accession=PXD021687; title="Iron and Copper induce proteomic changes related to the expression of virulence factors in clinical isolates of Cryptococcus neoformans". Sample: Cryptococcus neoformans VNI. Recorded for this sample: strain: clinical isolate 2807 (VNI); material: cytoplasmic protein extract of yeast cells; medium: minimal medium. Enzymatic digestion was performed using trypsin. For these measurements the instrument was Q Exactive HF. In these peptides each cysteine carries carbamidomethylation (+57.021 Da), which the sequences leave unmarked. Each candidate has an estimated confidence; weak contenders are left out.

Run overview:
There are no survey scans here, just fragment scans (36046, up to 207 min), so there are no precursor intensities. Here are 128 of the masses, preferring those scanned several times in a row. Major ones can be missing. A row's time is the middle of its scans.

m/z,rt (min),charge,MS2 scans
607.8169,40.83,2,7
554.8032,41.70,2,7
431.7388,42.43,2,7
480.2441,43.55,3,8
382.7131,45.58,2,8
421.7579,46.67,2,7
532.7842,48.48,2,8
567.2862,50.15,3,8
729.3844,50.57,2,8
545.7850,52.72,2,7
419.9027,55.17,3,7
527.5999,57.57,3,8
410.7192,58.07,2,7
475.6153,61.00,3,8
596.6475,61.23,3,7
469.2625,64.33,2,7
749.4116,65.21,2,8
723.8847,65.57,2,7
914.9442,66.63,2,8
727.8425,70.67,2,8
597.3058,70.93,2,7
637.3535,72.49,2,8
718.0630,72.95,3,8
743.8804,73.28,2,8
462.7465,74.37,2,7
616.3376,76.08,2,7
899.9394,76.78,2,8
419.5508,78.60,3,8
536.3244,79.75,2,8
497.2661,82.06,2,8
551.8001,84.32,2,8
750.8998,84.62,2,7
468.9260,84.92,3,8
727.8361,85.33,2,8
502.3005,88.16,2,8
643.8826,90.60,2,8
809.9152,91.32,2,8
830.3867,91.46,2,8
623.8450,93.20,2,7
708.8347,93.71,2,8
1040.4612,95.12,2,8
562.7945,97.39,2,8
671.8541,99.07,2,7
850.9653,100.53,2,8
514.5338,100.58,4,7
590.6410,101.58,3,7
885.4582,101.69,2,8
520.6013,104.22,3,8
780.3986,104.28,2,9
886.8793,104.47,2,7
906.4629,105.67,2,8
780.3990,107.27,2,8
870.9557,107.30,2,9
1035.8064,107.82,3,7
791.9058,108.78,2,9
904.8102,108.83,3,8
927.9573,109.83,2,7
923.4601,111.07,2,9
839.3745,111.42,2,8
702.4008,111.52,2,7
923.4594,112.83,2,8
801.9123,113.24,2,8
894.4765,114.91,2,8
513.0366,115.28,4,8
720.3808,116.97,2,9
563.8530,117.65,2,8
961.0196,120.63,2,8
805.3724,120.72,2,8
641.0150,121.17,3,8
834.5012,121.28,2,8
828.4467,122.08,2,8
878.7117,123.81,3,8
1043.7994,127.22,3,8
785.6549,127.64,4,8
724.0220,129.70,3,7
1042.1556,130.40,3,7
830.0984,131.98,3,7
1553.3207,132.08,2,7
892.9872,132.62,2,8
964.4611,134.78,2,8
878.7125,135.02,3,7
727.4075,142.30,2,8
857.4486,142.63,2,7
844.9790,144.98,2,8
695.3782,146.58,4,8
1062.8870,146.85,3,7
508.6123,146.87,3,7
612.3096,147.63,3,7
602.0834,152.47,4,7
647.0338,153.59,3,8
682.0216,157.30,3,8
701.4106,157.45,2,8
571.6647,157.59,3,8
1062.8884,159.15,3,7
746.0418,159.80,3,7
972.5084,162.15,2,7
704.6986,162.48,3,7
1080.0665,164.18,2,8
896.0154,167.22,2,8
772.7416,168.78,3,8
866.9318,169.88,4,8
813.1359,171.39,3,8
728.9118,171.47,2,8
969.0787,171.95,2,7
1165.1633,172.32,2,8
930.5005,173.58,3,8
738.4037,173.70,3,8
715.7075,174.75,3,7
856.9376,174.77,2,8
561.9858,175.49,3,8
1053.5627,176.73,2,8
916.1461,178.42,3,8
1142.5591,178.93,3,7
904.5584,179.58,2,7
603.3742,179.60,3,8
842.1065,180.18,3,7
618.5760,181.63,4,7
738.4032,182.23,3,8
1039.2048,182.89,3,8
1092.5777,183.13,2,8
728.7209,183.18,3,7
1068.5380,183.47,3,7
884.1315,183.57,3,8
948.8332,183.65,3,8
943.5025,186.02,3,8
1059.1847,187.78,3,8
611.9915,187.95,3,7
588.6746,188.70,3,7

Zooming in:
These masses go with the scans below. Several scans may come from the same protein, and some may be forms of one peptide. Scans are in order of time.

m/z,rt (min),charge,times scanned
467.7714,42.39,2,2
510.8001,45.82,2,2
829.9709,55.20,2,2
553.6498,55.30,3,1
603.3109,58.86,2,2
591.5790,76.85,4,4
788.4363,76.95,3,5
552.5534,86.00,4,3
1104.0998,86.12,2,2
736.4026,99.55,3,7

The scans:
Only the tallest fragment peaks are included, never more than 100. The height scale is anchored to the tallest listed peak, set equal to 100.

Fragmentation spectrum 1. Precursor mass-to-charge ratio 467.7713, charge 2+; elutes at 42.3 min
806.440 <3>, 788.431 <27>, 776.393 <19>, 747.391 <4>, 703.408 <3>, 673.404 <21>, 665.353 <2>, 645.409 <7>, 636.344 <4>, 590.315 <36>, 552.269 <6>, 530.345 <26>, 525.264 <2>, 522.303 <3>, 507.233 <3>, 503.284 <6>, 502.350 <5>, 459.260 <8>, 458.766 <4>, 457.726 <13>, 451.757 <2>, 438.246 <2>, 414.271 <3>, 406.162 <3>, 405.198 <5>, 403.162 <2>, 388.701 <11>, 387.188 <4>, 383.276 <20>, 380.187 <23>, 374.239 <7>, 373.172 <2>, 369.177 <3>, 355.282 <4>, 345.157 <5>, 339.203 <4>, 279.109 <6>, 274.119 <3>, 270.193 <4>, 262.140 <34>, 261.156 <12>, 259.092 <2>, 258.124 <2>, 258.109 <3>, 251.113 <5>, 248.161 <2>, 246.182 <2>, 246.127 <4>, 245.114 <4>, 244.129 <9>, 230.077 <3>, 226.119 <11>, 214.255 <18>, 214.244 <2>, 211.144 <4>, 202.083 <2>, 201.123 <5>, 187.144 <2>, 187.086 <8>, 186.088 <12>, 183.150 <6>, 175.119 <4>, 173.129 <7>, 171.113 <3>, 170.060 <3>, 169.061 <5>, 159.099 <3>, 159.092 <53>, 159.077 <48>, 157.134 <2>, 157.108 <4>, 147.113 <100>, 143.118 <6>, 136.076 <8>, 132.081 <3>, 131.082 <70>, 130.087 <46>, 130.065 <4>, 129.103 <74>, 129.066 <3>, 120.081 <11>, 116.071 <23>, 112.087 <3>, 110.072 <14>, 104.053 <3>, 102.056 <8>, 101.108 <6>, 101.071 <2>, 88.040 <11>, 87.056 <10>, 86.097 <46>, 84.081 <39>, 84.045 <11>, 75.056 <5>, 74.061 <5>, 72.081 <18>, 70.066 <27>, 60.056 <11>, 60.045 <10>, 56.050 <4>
Annotated peaks:
ion	m/z
y1 +K	147.11
y2 +D	262.14
y3 +E(+14.02)	405.20
y4 +F	552.27
y5 +I	665.35
b2 +RI	270.19
b3 +I	383.28
b4 +F	530.35
b5 +E(+14.02)	673.40
b6 +D	788.43
y1-H2O	129.10
y1-NH3	130.09
y2-H2O	244.13
y2-NH3	245.11
y3-H2O	387.19
a3	355.28
a4	502.35
a5	645.41
p-H2O++	458.77
p-NH3++	459.26
internal FE(+14.02)D	406.16
imm K-NH3	84.08
imm L/I	86.10
imm D	88.04
imm K	101.11
imm R-NH3	112.09
imm F	120.08
Putative peptide: RIIFE(+14.02)DK
Confidence in the match: 0.90
Alternatives: -

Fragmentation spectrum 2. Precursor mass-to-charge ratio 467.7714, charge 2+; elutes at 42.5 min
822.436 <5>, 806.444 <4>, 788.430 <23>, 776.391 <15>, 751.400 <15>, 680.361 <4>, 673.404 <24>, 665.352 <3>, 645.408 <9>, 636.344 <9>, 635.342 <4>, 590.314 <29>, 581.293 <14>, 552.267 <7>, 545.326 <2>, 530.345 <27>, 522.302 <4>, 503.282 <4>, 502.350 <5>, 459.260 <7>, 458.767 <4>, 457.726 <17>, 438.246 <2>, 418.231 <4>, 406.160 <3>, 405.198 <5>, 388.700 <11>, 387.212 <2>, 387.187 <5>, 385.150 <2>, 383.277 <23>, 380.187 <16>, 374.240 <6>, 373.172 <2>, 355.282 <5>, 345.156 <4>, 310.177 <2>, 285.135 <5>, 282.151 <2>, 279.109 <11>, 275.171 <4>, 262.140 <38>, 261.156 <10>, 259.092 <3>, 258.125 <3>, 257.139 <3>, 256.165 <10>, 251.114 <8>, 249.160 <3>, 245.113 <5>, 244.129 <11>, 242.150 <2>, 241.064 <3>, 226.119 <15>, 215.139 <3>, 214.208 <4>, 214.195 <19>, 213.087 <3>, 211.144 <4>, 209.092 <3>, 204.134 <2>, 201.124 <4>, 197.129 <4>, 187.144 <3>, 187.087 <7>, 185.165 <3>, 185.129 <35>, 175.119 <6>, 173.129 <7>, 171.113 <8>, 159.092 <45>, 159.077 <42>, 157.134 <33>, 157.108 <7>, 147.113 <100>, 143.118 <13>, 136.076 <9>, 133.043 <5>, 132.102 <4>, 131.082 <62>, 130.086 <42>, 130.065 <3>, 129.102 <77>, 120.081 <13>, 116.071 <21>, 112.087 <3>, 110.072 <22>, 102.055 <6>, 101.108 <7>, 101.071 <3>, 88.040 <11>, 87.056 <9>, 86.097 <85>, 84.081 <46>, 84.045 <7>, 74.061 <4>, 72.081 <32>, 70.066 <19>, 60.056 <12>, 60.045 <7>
Same precursor as scan 1 and at about the same time. The peaks in common include scan 1's b4, b5, b6, y1, y2, y3, y4 and y5.
Annotated peaks:
ion	m/z
y1 +K	147.11
y2 +D	262.14
y3 +E(+14.02)	405.20
y4 +F	552.27
y5 +I	665.35
b3 +RII	383.28
b4 +F	530.35
b5 +E(+14.02)	673.40
b6 +D	788.43
y1-H2O	129.10
y1-NH3	130.09
y2-H2O	244.13
y2-NH3	245.11
y3-H2O	387.19
a3	355.28
a4	502.35
a5	645.41
p-H2O++	458.77
p-NH3++	459.26
internal FE(+14.02)D	406.16
imm K-NH3	84.08
imm L/I	86.10
imm D	88.04
imm K	101.11
imm R-NH3	112.09
imm F	120.08
Putative peptide: RIIFE(+14.02)DK
Confidence in the match: 0.90
Alternatives: -

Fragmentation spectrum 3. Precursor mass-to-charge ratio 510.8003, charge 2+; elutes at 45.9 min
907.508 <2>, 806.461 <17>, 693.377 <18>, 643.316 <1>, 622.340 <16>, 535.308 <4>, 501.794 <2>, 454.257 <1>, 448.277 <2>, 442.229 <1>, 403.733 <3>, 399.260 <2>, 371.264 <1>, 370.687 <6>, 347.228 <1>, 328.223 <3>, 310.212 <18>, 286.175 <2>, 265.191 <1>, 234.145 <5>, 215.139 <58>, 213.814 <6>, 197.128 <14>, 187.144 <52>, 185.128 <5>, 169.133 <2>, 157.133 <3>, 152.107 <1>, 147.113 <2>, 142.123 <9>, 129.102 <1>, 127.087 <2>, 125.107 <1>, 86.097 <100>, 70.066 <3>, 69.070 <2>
Annotated peaks:
ion	m/z
y1 +K	147.11
y2 +S	234.15
y3 +I	347.23
y4 +T	448.28
y5 +S	535.31
y6 +S	622.34
y7 +A	693.38
y8 +L	806.46
y8++	403.73
y9 +T	907.51
y9++	454.26
b2 +IT	215.14
b3 +L	328.22
b4 +A	399.26
y1-H2O	129.10
b2-H2O	197.13
b3-H2O	310.21
a2	187.14
a4	371.26
p-H2O++	501.79
internal LA-CO	157.13
internal LA	185.13
internal TLA	286.18
imm L/I	86.10
Putative peptide: ITLASSTISK
Confidence in the match: 0.99
Alternatives: -

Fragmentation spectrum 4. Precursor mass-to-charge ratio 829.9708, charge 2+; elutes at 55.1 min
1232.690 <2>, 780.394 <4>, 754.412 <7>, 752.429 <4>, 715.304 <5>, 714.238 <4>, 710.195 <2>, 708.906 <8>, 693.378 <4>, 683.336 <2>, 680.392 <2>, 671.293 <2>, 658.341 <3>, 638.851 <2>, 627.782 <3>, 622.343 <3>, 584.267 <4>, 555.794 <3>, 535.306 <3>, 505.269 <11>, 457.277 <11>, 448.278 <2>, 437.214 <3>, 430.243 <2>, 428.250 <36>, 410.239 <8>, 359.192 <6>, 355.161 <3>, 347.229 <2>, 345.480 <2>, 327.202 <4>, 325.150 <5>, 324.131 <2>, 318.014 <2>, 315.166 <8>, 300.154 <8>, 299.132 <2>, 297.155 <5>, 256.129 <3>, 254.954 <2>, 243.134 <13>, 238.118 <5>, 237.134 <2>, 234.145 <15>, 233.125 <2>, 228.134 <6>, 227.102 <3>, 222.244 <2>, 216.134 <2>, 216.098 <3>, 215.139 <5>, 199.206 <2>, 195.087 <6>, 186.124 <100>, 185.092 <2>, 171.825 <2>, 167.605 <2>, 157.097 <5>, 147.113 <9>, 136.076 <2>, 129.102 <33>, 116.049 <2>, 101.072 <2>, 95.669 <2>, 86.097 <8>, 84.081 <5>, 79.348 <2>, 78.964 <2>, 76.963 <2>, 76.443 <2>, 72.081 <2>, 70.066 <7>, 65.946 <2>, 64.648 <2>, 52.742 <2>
Compared with scan 3, this peptide measures about 638.34 Da heavier. Recurring here: that scan's y1, y2, y3, y4, y5, y6 and y7.
Annotated peaks:
ion	m/z
y1 +K	147.11
y2 +S	234.15
y3 +I	347.23
y4 +T	448.28
y5 +S	535.31
y6 +S	622.34
y7 +A	693.38
y13++	680.39
y14++ +G	708.91
b2 +LE	243.13
b3 +G	300.15
b4 +K	428.25
b7 +PNI	752.43
y1-H2O	129.10
y2-H2O	216.13
b4-H2O	410.24
a2	215.14
internal EGK-H2O	297.16
internal EGK	315.17
internal LASS	359.19
imm P	70.07
imm K-NH3	84.08
imm L/I	86.10
Putative peptide: LEGKPNITLASSTISK
Confidence in the match: 0.99
Alternatives: -

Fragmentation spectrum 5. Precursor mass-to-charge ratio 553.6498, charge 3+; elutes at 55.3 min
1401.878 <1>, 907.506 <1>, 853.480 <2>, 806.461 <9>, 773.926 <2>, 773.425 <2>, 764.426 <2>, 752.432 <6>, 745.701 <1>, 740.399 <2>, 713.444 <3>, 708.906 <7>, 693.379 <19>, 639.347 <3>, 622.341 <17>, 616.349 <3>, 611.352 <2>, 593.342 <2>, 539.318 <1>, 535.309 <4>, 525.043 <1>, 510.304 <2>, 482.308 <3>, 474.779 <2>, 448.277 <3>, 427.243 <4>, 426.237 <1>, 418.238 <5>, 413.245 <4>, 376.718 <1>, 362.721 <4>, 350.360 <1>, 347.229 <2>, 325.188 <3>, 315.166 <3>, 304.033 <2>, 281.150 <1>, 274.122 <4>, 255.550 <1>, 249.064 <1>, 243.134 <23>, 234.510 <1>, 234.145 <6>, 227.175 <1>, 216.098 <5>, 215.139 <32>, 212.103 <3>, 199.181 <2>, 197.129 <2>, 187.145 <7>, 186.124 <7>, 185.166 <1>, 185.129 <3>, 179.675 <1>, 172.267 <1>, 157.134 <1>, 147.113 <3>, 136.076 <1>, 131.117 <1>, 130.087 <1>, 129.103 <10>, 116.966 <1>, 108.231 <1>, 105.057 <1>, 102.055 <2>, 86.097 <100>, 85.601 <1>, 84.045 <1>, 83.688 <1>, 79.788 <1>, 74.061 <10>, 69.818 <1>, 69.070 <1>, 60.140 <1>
Same neutral mass as scan 4, in a different charge state and at about the same time. Shared peaks include that scan's y1, y2, y3, y4, y5, y6, y7 and y14++.
Annotated peaks:
ion	m/z
y1 +K	147.11
y1++	74.06
y2 +S	234.15
y3 +I	347.23
y4 +T	448.28
y5 +S	535.31
y6 +S	622.34
y7 +A	693.38
y8 +L	806.46
y9 +T	907.51
y12++ +PNI	616.35
y14++ +GK	708.91
y15++ +E	773.43
b2 +LE	243.13
b6	639.35
b7 +I	752.43
b7++	376.72
b8 +T	853.48
b8++	427.24
y1-H2O	129.10
y1-NH3	130.09
y15-H2O++	764.43
b8-H2O++	418.24
b9-H2O++	474.78
a2	215.14
a6	611.35
internal LA-CO	157.13
internal LA	185.13
internal GK	186.12
internal PN	212.10
internal EGK	315.17
internal PNI	325.19
internal PNIT	426.24
internal PNITL	539.32
imm E-H2O	84.05
imm L/I	86.10
imm E	102.06
y15++ iso1	773.93
Putative peptide: LEGKPNITLASSTISK
Confidence in the match: 0.99
Alternatives: -

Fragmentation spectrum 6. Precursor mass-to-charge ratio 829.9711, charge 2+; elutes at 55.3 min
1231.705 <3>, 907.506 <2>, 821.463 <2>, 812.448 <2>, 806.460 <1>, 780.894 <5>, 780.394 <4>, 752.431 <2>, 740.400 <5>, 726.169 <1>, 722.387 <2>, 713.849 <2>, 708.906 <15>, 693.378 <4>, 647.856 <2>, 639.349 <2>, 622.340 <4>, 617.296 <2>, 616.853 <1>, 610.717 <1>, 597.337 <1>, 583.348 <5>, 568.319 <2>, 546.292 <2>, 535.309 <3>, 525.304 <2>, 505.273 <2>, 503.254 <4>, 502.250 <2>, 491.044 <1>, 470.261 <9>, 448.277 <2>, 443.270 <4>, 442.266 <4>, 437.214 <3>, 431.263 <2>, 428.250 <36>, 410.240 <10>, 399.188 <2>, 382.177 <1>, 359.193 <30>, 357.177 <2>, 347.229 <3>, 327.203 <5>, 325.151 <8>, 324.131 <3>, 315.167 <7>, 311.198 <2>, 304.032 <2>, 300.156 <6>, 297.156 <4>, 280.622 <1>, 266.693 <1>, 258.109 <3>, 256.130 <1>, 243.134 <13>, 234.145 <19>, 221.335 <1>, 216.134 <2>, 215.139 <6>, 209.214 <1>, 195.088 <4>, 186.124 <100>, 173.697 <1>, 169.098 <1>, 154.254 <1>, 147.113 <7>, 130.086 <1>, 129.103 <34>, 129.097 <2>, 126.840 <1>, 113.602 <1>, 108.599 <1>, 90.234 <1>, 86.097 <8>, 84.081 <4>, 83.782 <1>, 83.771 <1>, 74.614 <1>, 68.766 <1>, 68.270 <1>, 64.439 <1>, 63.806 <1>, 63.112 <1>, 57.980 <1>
The same neutral mass as scan 5, in a different charge state and at about the same time. The peaks in common include that scan's y3, y4, y5, y6, y7, y8, y9 and y14++.
Annotated peaks:
ion	m/z
y1 +K	147.11
y2 +S	234.15
y3 +I	347.23
y4 +T	448.28
y5 +S	535.31
y6 +S	622.34
y7 +A	693.38
y8 +L	806.46
y9 +T	907.51
y14++	708.91
b2 +LE	243.13
b3 +G	300.16
b4 +K	428.25
b5 +P	525.30
b6 +N	639.35
b7 +I	752.43
y1-H2O	129.10
y1-NH3	130.09
y2-H2O	216.13
b4-H2O	410.24
b13-H2O++	647.86
a2	215.14
p-NH3++	821.46
internal EGK-H2O	297.16
internal EGK	315.17
internal LASS	359.19
internal NITL	442.27
imm K-NH3	84.08
imm L/I	86.10
Putative peptide: LEGKPNITLASSTISK
Confidence in the match: 0.99
Alternatives: -

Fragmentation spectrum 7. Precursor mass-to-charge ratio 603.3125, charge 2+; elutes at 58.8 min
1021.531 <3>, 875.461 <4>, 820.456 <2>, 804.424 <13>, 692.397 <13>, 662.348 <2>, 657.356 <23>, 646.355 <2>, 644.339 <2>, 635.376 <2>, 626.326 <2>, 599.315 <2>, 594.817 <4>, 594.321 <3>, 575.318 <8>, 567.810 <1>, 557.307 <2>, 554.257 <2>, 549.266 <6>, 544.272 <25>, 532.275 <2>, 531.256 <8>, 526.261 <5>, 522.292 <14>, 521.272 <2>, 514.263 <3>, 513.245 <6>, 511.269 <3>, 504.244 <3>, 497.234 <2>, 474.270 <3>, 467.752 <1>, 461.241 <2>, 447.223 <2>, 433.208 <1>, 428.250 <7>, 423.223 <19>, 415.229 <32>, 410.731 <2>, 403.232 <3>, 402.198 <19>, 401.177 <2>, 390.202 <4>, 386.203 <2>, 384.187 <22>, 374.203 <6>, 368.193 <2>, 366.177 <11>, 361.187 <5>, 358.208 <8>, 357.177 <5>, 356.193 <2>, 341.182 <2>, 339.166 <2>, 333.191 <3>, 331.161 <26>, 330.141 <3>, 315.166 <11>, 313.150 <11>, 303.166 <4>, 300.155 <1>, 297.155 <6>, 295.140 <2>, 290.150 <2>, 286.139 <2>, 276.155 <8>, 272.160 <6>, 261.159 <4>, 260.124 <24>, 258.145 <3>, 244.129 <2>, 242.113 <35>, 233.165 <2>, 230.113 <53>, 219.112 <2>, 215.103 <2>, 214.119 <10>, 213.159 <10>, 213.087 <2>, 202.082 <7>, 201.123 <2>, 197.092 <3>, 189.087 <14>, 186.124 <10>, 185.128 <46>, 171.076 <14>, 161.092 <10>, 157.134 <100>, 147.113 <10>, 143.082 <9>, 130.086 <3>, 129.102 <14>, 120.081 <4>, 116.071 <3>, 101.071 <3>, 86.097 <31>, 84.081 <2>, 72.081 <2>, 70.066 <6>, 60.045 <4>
Annotated peaks:
ion	m/z
y2 +PN	230.11
y3 +K	358.21
y4 +G	415.23
y5 +E	544.27
y6 +L	657.36
y7 +F	804.42
y8 +A	875.46
b2 +ST	189.09
b3 +A	260.12
b4 +A	331.16
b5 +A	402.20
b6 +F	549.27
b7 +L	662.35
y2-NH3	213.09
y3-NH3	341.18
y5-H2O	526.26
b2-H2O	171.08
b3-H2O	242.11
b4-H2O	313.15
b5-H2O	384.19
b6-H2O	531.26
b7-H2O	644.34
a1	60.05
a2	161.09
a4	303.17
a5	374.20
a6	521.27
internal AA	143.08
internal GK	186.12
internal AAA	214.12
internal AF	219.11
internal FL-CO	233.17
internal TAA	244.13
internal FL	261.16
internal AAF	290.15
internal EGK-H2O	297.16
internal LEG	300.16
internal EGK	315.17
internal AAAF	361.19
internal FLE	390.20
internal AAFL	403.23
internal LEGK	428.25
internal FLEG	447.22
internal AFLE	461.24
imm P	70.07
imm K-NH3	84.08
imm L/I	86.10
imm F	120.08
Putative peptide: STAAAFLEGKPN
Confidence in the match: 0.99
Alternatives: -

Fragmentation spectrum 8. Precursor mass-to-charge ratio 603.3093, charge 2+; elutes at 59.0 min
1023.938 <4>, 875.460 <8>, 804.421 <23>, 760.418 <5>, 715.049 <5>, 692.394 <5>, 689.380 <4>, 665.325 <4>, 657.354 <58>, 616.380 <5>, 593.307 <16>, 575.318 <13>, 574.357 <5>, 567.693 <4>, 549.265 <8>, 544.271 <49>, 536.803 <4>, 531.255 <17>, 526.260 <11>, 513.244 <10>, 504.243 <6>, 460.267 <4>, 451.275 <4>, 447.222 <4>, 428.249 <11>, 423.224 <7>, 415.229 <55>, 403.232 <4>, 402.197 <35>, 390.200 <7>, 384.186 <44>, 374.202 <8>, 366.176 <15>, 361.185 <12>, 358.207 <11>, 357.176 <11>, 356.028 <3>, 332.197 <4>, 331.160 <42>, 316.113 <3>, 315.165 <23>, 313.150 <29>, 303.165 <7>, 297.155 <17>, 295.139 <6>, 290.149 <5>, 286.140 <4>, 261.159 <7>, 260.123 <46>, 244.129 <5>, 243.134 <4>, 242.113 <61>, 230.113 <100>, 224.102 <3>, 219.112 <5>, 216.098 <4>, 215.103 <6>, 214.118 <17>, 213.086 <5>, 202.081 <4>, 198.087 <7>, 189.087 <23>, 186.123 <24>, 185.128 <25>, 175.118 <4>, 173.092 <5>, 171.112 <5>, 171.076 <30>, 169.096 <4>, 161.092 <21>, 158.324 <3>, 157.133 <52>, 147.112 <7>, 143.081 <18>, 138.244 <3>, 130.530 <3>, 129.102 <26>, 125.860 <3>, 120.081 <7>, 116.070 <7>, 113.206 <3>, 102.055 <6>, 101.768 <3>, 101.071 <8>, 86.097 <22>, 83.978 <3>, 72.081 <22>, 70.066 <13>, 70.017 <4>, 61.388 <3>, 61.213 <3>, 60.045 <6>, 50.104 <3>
Same precursor as scan 7 and at about the same time. Shared peaks include that scan's b6, y2, y3, y4, y5, y6, y7 and y8.
Annotated peaks:
ion	m/z
y2 +PN	230.11
y3 +K	358.21
y4 +G	415.23
y5 +E	544.27
y6 +L	657.35
y7 +F	804.42
y8 +A	875.46
b2 +ST	189.09
b3 +A	260.12
b4 +A	331.16
b5 +A	402.20
b6 +F	549.27
y2-NH3	213.09
y5-H2O	526.26
b2-H2O	171.08
b3-H2O	242.11
b4-H2O	313.15
b5-H2O	384.19
b6-H2O	531.26
a1	60.05
a2	161.09
a4	303.17
a5	374.20
internal AA	143.08
internal TA	173.09
internal GK	186.12
internal AAA	214.12
internal AF	219.11
internal LE	243.13
internal TAA	244.13
internal FL	261.16
internal AAF	290.15
internal EGK-H2O	297.16
internal EGK	315.17
internal AFL	332.20
internal AAAF	361.19
internal FLE	390.20
internal AAFL	403.23
internal LEGK	428.25
internal FLEG	447.22
imm P	70.07
imm L/I	86.10
imm E	102.06
imm F	120.08
Putative peptide: STAAAFLEGKPN
Confidence in the match: 0.99
Alternatives: -

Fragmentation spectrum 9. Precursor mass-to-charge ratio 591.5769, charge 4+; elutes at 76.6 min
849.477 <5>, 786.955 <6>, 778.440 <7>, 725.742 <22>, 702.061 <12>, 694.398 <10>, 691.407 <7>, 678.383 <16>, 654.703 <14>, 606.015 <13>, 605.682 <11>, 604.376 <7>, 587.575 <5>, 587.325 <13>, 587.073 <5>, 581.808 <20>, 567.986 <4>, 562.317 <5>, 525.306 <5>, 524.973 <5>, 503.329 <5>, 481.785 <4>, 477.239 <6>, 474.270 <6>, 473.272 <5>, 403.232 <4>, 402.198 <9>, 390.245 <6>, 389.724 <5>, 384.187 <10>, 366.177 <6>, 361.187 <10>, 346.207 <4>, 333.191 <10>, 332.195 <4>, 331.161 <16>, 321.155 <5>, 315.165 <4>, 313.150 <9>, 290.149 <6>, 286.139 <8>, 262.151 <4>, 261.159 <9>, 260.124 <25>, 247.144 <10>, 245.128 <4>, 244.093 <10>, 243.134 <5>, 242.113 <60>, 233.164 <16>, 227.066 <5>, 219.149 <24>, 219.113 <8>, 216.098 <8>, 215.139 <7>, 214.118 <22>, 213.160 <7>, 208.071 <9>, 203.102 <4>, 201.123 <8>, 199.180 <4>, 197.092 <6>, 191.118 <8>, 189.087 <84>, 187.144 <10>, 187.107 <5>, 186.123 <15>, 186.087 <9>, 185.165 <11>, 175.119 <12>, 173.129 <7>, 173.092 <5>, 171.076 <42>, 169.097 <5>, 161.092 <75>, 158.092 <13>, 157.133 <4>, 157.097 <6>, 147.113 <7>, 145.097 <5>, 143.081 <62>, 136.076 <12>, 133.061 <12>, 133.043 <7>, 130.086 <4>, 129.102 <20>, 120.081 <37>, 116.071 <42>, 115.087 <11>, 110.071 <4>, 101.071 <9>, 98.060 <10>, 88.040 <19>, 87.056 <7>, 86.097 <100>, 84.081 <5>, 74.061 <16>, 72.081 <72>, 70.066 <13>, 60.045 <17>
Compared with scan 7, this peptide measures about 1157.67 Da heavier. Shared peaks include scan 7's b2, b3, b4 and b5.
Annotated peaks:
ion	m/z
y1 +R	175.12
y3 +SK	390.25
y4 +I	503.33
y5 +T	604.38
y6 +S	691.41
y6++	346.21
y7 +S	778.44
y7++	389.72
y8 +A	849.48
y9++ +L	481.79
y13++	694.40
y15++ +GK	786.96
y15+++	524.97
y16+++ +E	567.99
y17+++ +L	605.68
y18+++ +F	654.70
y19+++ +A	678.38
y20+++ +A	702.06
y21+++ +A	725.74
b2 +ST	189.09
b3 +A	260.12
b4 +A	331.16
b5 +A	402.20
y1-NH3	158.09
y9-NH3++	473.27
b2-H2O	171.08
b3-H2O	242.11
b4-H2O	313.15
b5-H2O	384.19
a1	60.05
a2	161.09
p-H2O++++	587.07
p-NH3++++	587.33
internal AA-CO	115.09
internal AA	143.08
internal TA-CO	145.10
internal TA	173.09
internal IS-CO	173.13
internal GK	186.12
internal IT-CO	187.14
internal AF-CO	191.12
internal IS	201.12
internal AAA	214.12
internal IT	215.14
internal AF	219.11
internal FL-CO	233.16
internal LE	243.13
internal FL	261.16
internal AAF	290.15
internal EGK	315.17
internal AFL	332.20
internal AAAF	361.19
internal AAFL	403.23
imm P	70.07
imm T	74.06
imm K-NH3	84.08
imm L/I	86.10
imm N	87.06
imm F	120.08
y15+++ iso1	525.31
p-NH3++++ iso1	587.58
y17+++ iso1	606.02
Putative peptide: STAAAFLEGKPNITLASSTISKR
Confidence in the match: 0.99
Alternatives: -

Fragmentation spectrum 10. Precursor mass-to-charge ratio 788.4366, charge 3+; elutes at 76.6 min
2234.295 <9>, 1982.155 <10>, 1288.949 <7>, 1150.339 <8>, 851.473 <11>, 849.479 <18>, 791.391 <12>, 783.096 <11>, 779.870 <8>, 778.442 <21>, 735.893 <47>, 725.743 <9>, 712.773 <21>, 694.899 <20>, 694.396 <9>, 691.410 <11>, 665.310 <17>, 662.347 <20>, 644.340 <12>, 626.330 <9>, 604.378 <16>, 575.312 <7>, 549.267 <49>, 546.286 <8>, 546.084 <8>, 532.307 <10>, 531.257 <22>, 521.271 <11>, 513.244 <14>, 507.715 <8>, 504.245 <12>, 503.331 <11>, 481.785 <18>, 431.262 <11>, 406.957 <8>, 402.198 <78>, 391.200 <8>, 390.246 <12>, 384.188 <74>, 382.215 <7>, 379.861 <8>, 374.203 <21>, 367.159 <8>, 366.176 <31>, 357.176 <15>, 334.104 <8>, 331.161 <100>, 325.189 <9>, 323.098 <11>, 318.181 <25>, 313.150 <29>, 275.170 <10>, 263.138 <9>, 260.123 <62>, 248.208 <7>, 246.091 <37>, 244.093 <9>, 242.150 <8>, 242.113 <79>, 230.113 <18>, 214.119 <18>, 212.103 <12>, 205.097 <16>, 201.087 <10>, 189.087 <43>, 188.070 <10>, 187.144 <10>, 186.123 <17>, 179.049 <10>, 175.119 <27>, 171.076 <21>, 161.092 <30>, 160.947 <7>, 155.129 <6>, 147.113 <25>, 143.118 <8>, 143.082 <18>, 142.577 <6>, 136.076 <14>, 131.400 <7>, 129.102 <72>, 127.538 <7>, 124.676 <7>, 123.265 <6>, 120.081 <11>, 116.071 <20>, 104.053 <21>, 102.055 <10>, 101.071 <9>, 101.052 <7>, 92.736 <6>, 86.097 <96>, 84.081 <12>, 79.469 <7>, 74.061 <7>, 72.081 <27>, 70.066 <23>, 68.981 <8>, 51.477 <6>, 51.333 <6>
The same neutral mass as scan 9, at another charge and at about the same time. The peaks in common include that scan's y4, y5, y6, y7, y8, y9++, y13++ and y21+++.
Annotated peaks:
ion	m/z
y1 +R	175.12
y3 +SK	390.25
y4 +I	503.33
y5 +T	604.38
y6 +S	691.41
y7 +S	778.44
y8 +A	849.48
y9++ +L	481.79
y10++ +T	532.31
y13++ +PNI	694.40
y16++ +EGK	851.47
y21+++	725.74
b2 +ST	189.09
b3 +A	260.12
b4 +A	331.16
b5 +A	402.20
b6 +F	549.27
b7 +L	662.35
b8 +E	791.39
b2-H2O	171.08
b3-H2O	242.11
b4-H2O	313.15
b5-H2O	384.19
b6-H2O	531.26
b7-H2O	644.34
a2	161.09
a5	374.20
a6	521.27
internal AA	143.08
internal GK	186.12
internal PN	212.10
internal AAA	214.12
internal PNI	325.19
imm P	70.07
imm T	74.06
imm K-NH3	84.08
imm L/I	86.10
imm E	102.06
imm F	120.08
Putative peptide: STAAAFLEGKPNITLASSTISKR
Confidence in the match: 0.99
Alternatives: -

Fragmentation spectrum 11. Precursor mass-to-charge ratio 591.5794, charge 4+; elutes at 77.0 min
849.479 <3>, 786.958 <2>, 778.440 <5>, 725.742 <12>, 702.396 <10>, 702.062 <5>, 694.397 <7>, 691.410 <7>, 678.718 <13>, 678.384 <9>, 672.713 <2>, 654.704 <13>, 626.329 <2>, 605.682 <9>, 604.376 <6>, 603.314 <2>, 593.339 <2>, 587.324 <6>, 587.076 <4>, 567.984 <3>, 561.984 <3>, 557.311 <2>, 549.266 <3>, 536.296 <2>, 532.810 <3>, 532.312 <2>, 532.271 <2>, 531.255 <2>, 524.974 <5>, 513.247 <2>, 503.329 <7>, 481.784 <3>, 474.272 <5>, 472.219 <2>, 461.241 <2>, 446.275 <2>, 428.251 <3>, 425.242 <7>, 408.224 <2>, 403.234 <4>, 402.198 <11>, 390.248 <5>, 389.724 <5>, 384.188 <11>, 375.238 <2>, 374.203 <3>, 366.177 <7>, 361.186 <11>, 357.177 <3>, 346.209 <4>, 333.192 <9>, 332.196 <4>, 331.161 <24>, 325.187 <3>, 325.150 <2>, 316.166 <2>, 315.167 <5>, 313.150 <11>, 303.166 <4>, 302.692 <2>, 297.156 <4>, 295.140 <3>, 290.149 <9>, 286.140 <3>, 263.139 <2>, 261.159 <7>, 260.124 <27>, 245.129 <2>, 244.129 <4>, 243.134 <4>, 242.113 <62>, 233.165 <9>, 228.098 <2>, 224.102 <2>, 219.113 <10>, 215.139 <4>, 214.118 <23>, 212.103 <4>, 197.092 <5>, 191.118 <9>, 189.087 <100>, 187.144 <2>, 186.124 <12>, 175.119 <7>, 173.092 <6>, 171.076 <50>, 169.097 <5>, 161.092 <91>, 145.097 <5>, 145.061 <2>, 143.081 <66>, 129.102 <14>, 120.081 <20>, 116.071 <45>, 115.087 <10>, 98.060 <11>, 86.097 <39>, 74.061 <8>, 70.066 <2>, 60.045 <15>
Same neutral mass as scan 10, at another charge and at about the same time. Shared peaks include scan 10's y5, y6, y7, y8, y9++, y10++, y13++ and y21+++.
Annotated peaks:
ion	m/z
y1 +R	175.12
y3 +SK	390.25
y4 +I	503.33
y5 +T	604.38
y5++	302.69
y6 +S	691.41
y6++	346.21
y7 +S	778.44
y7++	389.72
y8 +A	849.48
y8++	425.24
y9++ +L	481.78
y10++ +T	532.31
y13++ +PNI	694.40
y15++ +GK	786.96
y15+++	524.97
y16+++ +E	567.98
y17+++ +L	605.68
y18+++ +F	654.70
y19+++ +A	678.38
y20+++ +A	702.06
y21+++ +A	725.74
b2 +ST	189.09
b3 +A	260.12
b4 +A	331.16
b5 +A	402.20
b6 +F	549.27
b2-H2O	171.08
b3-H2O	242.11
b4-H2O	313.15
b5-H2O	384.19
b6-H2O	531.26
a1	60.05
a2	161.09
a4	303.17
a5	374.20
p-H2O++++	587.08
p-NH3++++	587.32
internal AA-CO	115.09
internal AA	143.08
internal TA-CO	145.10
internal TA	173.09
internal GK	186.12
internal IT-CO	187.14
internal AF-CO	191.12
internal PN	212.10
internal AAA	214.12
internal IT	215.14
internal AF	219.11
internal FL-CO	233.17
internal LE	243.13
internal TAA	244.13
internal FL	261.16
internal AAF	290.15
internal EGK-H2O	297.16
internal EGK	315.17
internal PNI	325.19
internal AFL	332.20
internal AAAF	361.19
internal AAFL	403.23
internal LEGK	428.25
internal AFLE	461.24
imm P	70.07
imm T	74.06
imm L/I	86.10
imm F	120.08
y10++ iso1	532.81
y19+++ iso1	678.72
y20+++ iso1	702.40
Putative peptide: STAAAFLEGKPNITLASSTISKR
Confidence in the match: 0.99
Alternatives: -

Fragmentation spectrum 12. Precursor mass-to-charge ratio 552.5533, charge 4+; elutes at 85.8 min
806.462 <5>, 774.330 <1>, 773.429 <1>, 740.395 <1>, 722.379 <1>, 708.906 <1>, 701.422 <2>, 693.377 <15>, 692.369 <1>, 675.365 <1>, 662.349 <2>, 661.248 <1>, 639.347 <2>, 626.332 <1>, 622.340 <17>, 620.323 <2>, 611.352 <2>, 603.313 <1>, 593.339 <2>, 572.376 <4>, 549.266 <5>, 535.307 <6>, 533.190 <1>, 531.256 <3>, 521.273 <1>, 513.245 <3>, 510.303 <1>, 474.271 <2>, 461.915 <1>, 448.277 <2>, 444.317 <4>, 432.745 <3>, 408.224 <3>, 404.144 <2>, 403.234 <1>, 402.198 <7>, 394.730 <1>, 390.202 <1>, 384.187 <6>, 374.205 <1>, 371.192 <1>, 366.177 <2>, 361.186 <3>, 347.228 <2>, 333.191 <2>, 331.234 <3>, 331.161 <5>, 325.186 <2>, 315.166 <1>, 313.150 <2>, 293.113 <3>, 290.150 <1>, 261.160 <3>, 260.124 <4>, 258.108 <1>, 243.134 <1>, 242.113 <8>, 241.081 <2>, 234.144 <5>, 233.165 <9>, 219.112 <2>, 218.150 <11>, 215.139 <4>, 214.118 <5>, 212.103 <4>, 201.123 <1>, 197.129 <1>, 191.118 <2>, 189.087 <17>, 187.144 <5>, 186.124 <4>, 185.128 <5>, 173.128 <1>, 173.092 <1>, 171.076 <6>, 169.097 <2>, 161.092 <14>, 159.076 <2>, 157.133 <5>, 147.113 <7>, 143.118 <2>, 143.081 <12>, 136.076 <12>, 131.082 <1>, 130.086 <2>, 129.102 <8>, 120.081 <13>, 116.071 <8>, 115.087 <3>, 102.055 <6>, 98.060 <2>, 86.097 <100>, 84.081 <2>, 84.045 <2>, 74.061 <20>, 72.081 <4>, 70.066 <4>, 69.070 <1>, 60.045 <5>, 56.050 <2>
Against scan 9, the neutral mass is about 156.09 Da lighter. Recurring here: scan 9's b2, b3, b4 and b5. Moved by the same mass: that scan's y3 to 234.14 (y2 here), y4 to 347.23 (y3 here), y5 to 448.28 (y4 here), y6 to 535.31 (y5 here), y7 to 622.34 (y6 here).
Annotated peaks:
ion	m/z
y1 +K	147.11
y1++	74.06
y2 +S	234.14
y3 +I	347.23
y4 +T	448.28
y5 +S	535.31
y6 +S	622.34
y7 +A	693.38
y8 +L	806.46
y14++	708.91
y15++ +E	773.43
b2 +ST	189.09
b3 +A	260.12
b4 +A	331.16
b5 +A	402.20
b6 +F	549.27
b7 +L	662.35
y1-H2O	129.10
y1-NH3	130.09
y7-H2O	675.37
y8-H2O++	394.73
b2-H2O	171.08
b3-H2O	242.11
b4-H2O	313.15
b5-H2O	384.19
b6-H2O	531.26
b14-H2O++	692.37
a1	60.05
a2	161.09
a5	374.21
a6	521.27
internal AA-CO	115.09
internal AS-CO	131.08
internal AA	143.08
internal LA-CO	157.13
internal AS	159.08
internal TA	173.09
internal IS-CO	173.13
internal LA	185.13
internal GK	186.12
internal IT-CO	187.14
internal AF-CO	191.12
internal IT-H2O	197.13
internal IS	201.12
internal PN	212.10
internal AAA	214.12
internal IT	215.14
internal AF	219.11
internal FL-CO	233.17
internal LE	243.13
internal FL	261.16
internal AAF	290.15
internal EGK	315.17
internal PNI	325.19
internal AAAF	361.19
internal FLE	390.20
internal AAFL	403.23
imm P	70.07
imm E-H2O	84.05
imm K-NH3	84.08
imm L/I	86.10
imm E	102.06
imm F	120.08
Putative peptide: STAAAFLEGKPNITLASSTISK
Confidence in the match: 0.99
Alternatives: -

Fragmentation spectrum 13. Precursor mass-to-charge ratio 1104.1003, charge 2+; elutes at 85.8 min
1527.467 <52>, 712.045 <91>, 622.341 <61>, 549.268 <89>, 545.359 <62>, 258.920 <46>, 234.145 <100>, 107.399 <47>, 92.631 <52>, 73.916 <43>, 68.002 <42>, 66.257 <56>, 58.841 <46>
The same neutral mass as scan 12, in a different charge state and at about the same time. Recurring here: scan 12's b6, y2 and y6.
Annotated peaks:
ion	m/z
y2 +SK	234.15
y6	622.34
b6	549.27
Putative peptide: STAAAFLEGKPNITLASSTISK
Confidence in the match: 0.60
Alternatives: -

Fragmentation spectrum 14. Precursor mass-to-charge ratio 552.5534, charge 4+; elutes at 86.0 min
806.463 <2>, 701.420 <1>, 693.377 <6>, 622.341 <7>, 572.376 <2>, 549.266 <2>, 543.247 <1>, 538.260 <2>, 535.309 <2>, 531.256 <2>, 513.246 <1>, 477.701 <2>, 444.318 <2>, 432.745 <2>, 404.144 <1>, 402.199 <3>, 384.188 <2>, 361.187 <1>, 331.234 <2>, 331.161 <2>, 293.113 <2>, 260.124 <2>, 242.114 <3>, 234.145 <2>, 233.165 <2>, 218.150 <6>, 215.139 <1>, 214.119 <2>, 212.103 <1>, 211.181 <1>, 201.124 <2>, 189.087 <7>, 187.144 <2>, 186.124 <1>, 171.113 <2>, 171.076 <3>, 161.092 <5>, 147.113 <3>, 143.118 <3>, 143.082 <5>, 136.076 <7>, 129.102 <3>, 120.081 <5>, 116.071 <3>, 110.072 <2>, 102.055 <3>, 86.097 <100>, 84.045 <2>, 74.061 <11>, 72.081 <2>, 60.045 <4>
The same precursor as scan 12 and at about the same time. The peaks in common include scan 12's b6, y1, y1++, y2, y5, y6, y7 and y8.
Annotated peaks:
ion	m/z
y1 +K	147.11
y1++	74.06
y2 +S	234.15
y5 +STI	535.31
y6 +S	622.34
y7 +A	693.38
y8 +L	806.46
b2 +ST	189.09
b3 +A	260.12
b4 +A	331.16
b5 +A	402.20
b6 +F	549.27
y1-H2O	129.10
b2-H2O	171.08
b3-H2O	242.11
b5-H2O	384.19
b6-H2O	531.26
a1	60.05
a2	161.09
internal AA	143.08
internal GK	186.12
internal IT-CO	187.14
internal IS	201.12
internal PN	212.10
internal AAA	214.12
internal IT	215.14
internal AAAF	361.19
imm E-H2O	84.05
imm L/I	86.10
imm E	102.06
imm F	120.08
Putative peptide: STAAAFLEGKPNITLASSTISK
Confidence in the match: 0.99
Alternatives: -

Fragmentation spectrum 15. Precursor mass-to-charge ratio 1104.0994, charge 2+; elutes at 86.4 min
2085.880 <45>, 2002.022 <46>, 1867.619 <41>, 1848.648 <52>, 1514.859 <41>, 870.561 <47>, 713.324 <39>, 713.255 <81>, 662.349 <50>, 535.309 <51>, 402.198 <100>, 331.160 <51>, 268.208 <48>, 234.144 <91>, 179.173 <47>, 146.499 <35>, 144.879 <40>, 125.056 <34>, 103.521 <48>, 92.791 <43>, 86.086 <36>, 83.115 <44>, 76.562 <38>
Same neutral mass as scan 12, in a different charge state. The peaks in common include scan 12's b4, b5, b7, y2 and y5.
Annotated peaks:
ion	m/z
y2 +SK	234.14
y5 +STI	535.31
b4	331.16
b5 +A	402.20
b7 +FL	662.35
Putative peptide: STAAAFLEGKPNITLASSTISK
Confidence in the match: 0.60
Alternatives: -

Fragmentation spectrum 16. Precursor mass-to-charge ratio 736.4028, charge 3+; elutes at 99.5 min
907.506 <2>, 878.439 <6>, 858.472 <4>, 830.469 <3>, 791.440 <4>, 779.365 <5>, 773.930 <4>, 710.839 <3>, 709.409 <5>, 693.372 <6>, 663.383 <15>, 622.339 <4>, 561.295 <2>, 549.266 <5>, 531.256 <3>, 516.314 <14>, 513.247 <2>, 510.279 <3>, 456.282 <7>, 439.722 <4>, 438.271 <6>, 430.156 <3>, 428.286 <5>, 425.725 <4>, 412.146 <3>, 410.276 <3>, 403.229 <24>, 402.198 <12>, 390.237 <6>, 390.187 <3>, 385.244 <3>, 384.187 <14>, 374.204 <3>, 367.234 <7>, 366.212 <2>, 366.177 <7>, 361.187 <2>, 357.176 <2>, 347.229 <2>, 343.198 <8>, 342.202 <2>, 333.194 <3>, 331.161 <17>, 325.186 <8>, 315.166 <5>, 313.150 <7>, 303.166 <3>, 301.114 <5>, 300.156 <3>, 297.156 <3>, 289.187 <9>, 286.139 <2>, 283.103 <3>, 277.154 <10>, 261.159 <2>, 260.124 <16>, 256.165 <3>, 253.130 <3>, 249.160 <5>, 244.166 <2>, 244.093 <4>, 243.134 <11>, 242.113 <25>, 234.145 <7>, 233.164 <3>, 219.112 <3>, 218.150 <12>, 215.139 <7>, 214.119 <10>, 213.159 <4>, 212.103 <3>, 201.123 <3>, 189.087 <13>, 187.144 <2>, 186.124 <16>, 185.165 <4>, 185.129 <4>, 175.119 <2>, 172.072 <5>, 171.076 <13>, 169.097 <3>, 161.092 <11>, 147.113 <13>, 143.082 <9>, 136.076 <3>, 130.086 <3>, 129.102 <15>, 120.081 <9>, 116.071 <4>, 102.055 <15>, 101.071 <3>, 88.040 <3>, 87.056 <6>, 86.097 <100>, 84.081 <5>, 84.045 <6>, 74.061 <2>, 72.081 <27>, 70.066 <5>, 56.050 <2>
Same neutral mass as scan 14, in a different charge state, but 14 min later. The peaks in common include that scan's b4, b5, b6, y1, y1++, y2, y6 and y7.
Annotated peaks:
ion	m/z
y1 +K	147.11
y1++	74.06
y2 +S	234.15
y3 +I	347.23
y6 +SST	622.34
y7 +A	693.37
y9 +TL	907.51
b2 +ST	189.09
b3 +A	260.12
b4 +A	331.16
b5 +A	402.20
b6 +F	549.27
y1-H2O	129.10
y1-NH3	130.09
b2-H2O	171.08
b3-H2O	242.11
b4-H2O	313.15
b5-H2O	384.19
b6-H2O	531.26
a2	161.09
a4	303.17
a5	374.20
internal AA	143.08
internal LA	185.13
internal GK	186.12
internal IT-CO	187.14
internal IS	201.12
internal PN	212.10
internal AAA	214.12
internal IT	215.14
internal AF	219.11
internal FL-CO	233.16
internal LE	243.13
internal FL	261.16
internal EGK-H2O	297.16
internal LEG	300.16
internal EGK	315.17
internal PNI	325.19
internal AAAF	361.19
imm P	70.07
imm E-H2O	84.05
imm K-NH3	84.08
imm L/I	86.10
imm N	87.06
imm E	102.06
imm F	120.08
Putative peptide: STAAAFLEGKPNITLASSTISK
Confidence in the match: 0.99
Alternatives: -

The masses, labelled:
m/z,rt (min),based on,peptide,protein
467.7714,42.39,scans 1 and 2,RIIFE(+14.02)DK,Glucose-methanol-choline oxidoreductase (J9VS38)
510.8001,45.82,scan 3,ITLASSTISK,Glucose-methanol-choline oxidoreductase (J9VS38)
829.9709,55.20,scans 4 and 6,LEGKPNITLASSTISK,Glucose-methanol-choline oxidoreductase (J9VS38)
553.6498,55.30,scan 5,LEGKPNITLASSTISK,Glucose-methanol-choline oxidoreductase (J9VS38)
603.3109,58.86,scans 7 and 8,STAAAFLEGKPN,Glucose-methanol-choline oxidoreductase (J9VS38)
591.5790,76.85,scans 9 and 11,STAAAFLEGKPNITLASSTISKR,Glucose-methanol-choline oxidoreductase (J9VS38)
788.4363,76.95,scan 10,STAAAFLEGKPNITLASSTISKR,Glucose-methanol-choline oxidoreductase (J9VS38)
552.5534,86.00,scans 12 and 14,STAAAFLEGKPNITLASSTISK,Glucose-methanol-choline oxidoreductase (J9VS38)
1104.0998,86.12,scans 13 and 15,STAAAFLEGKPNITLASSTISK (uncertain),"Glucose-methanol-choline oxidoreductase (J9VS38), if the peptide is right"
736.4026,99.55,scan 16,STAAAFLEGKPNITLASSTISK,Glucose-methanol-choline oxidoreductase (J9VS38)

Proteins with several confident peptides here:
- Scans 1, 2, 3, 4, 5, 6, 7, 8, 9, 10, 11, 12, 14 and 16: 6 peptides of Glucose-methanol-choline oxidoreductase (CNAG_05258, J9VS38). These scans cover residues 218-246 of its 588 residues. Scans 13 and 15 may belong here too.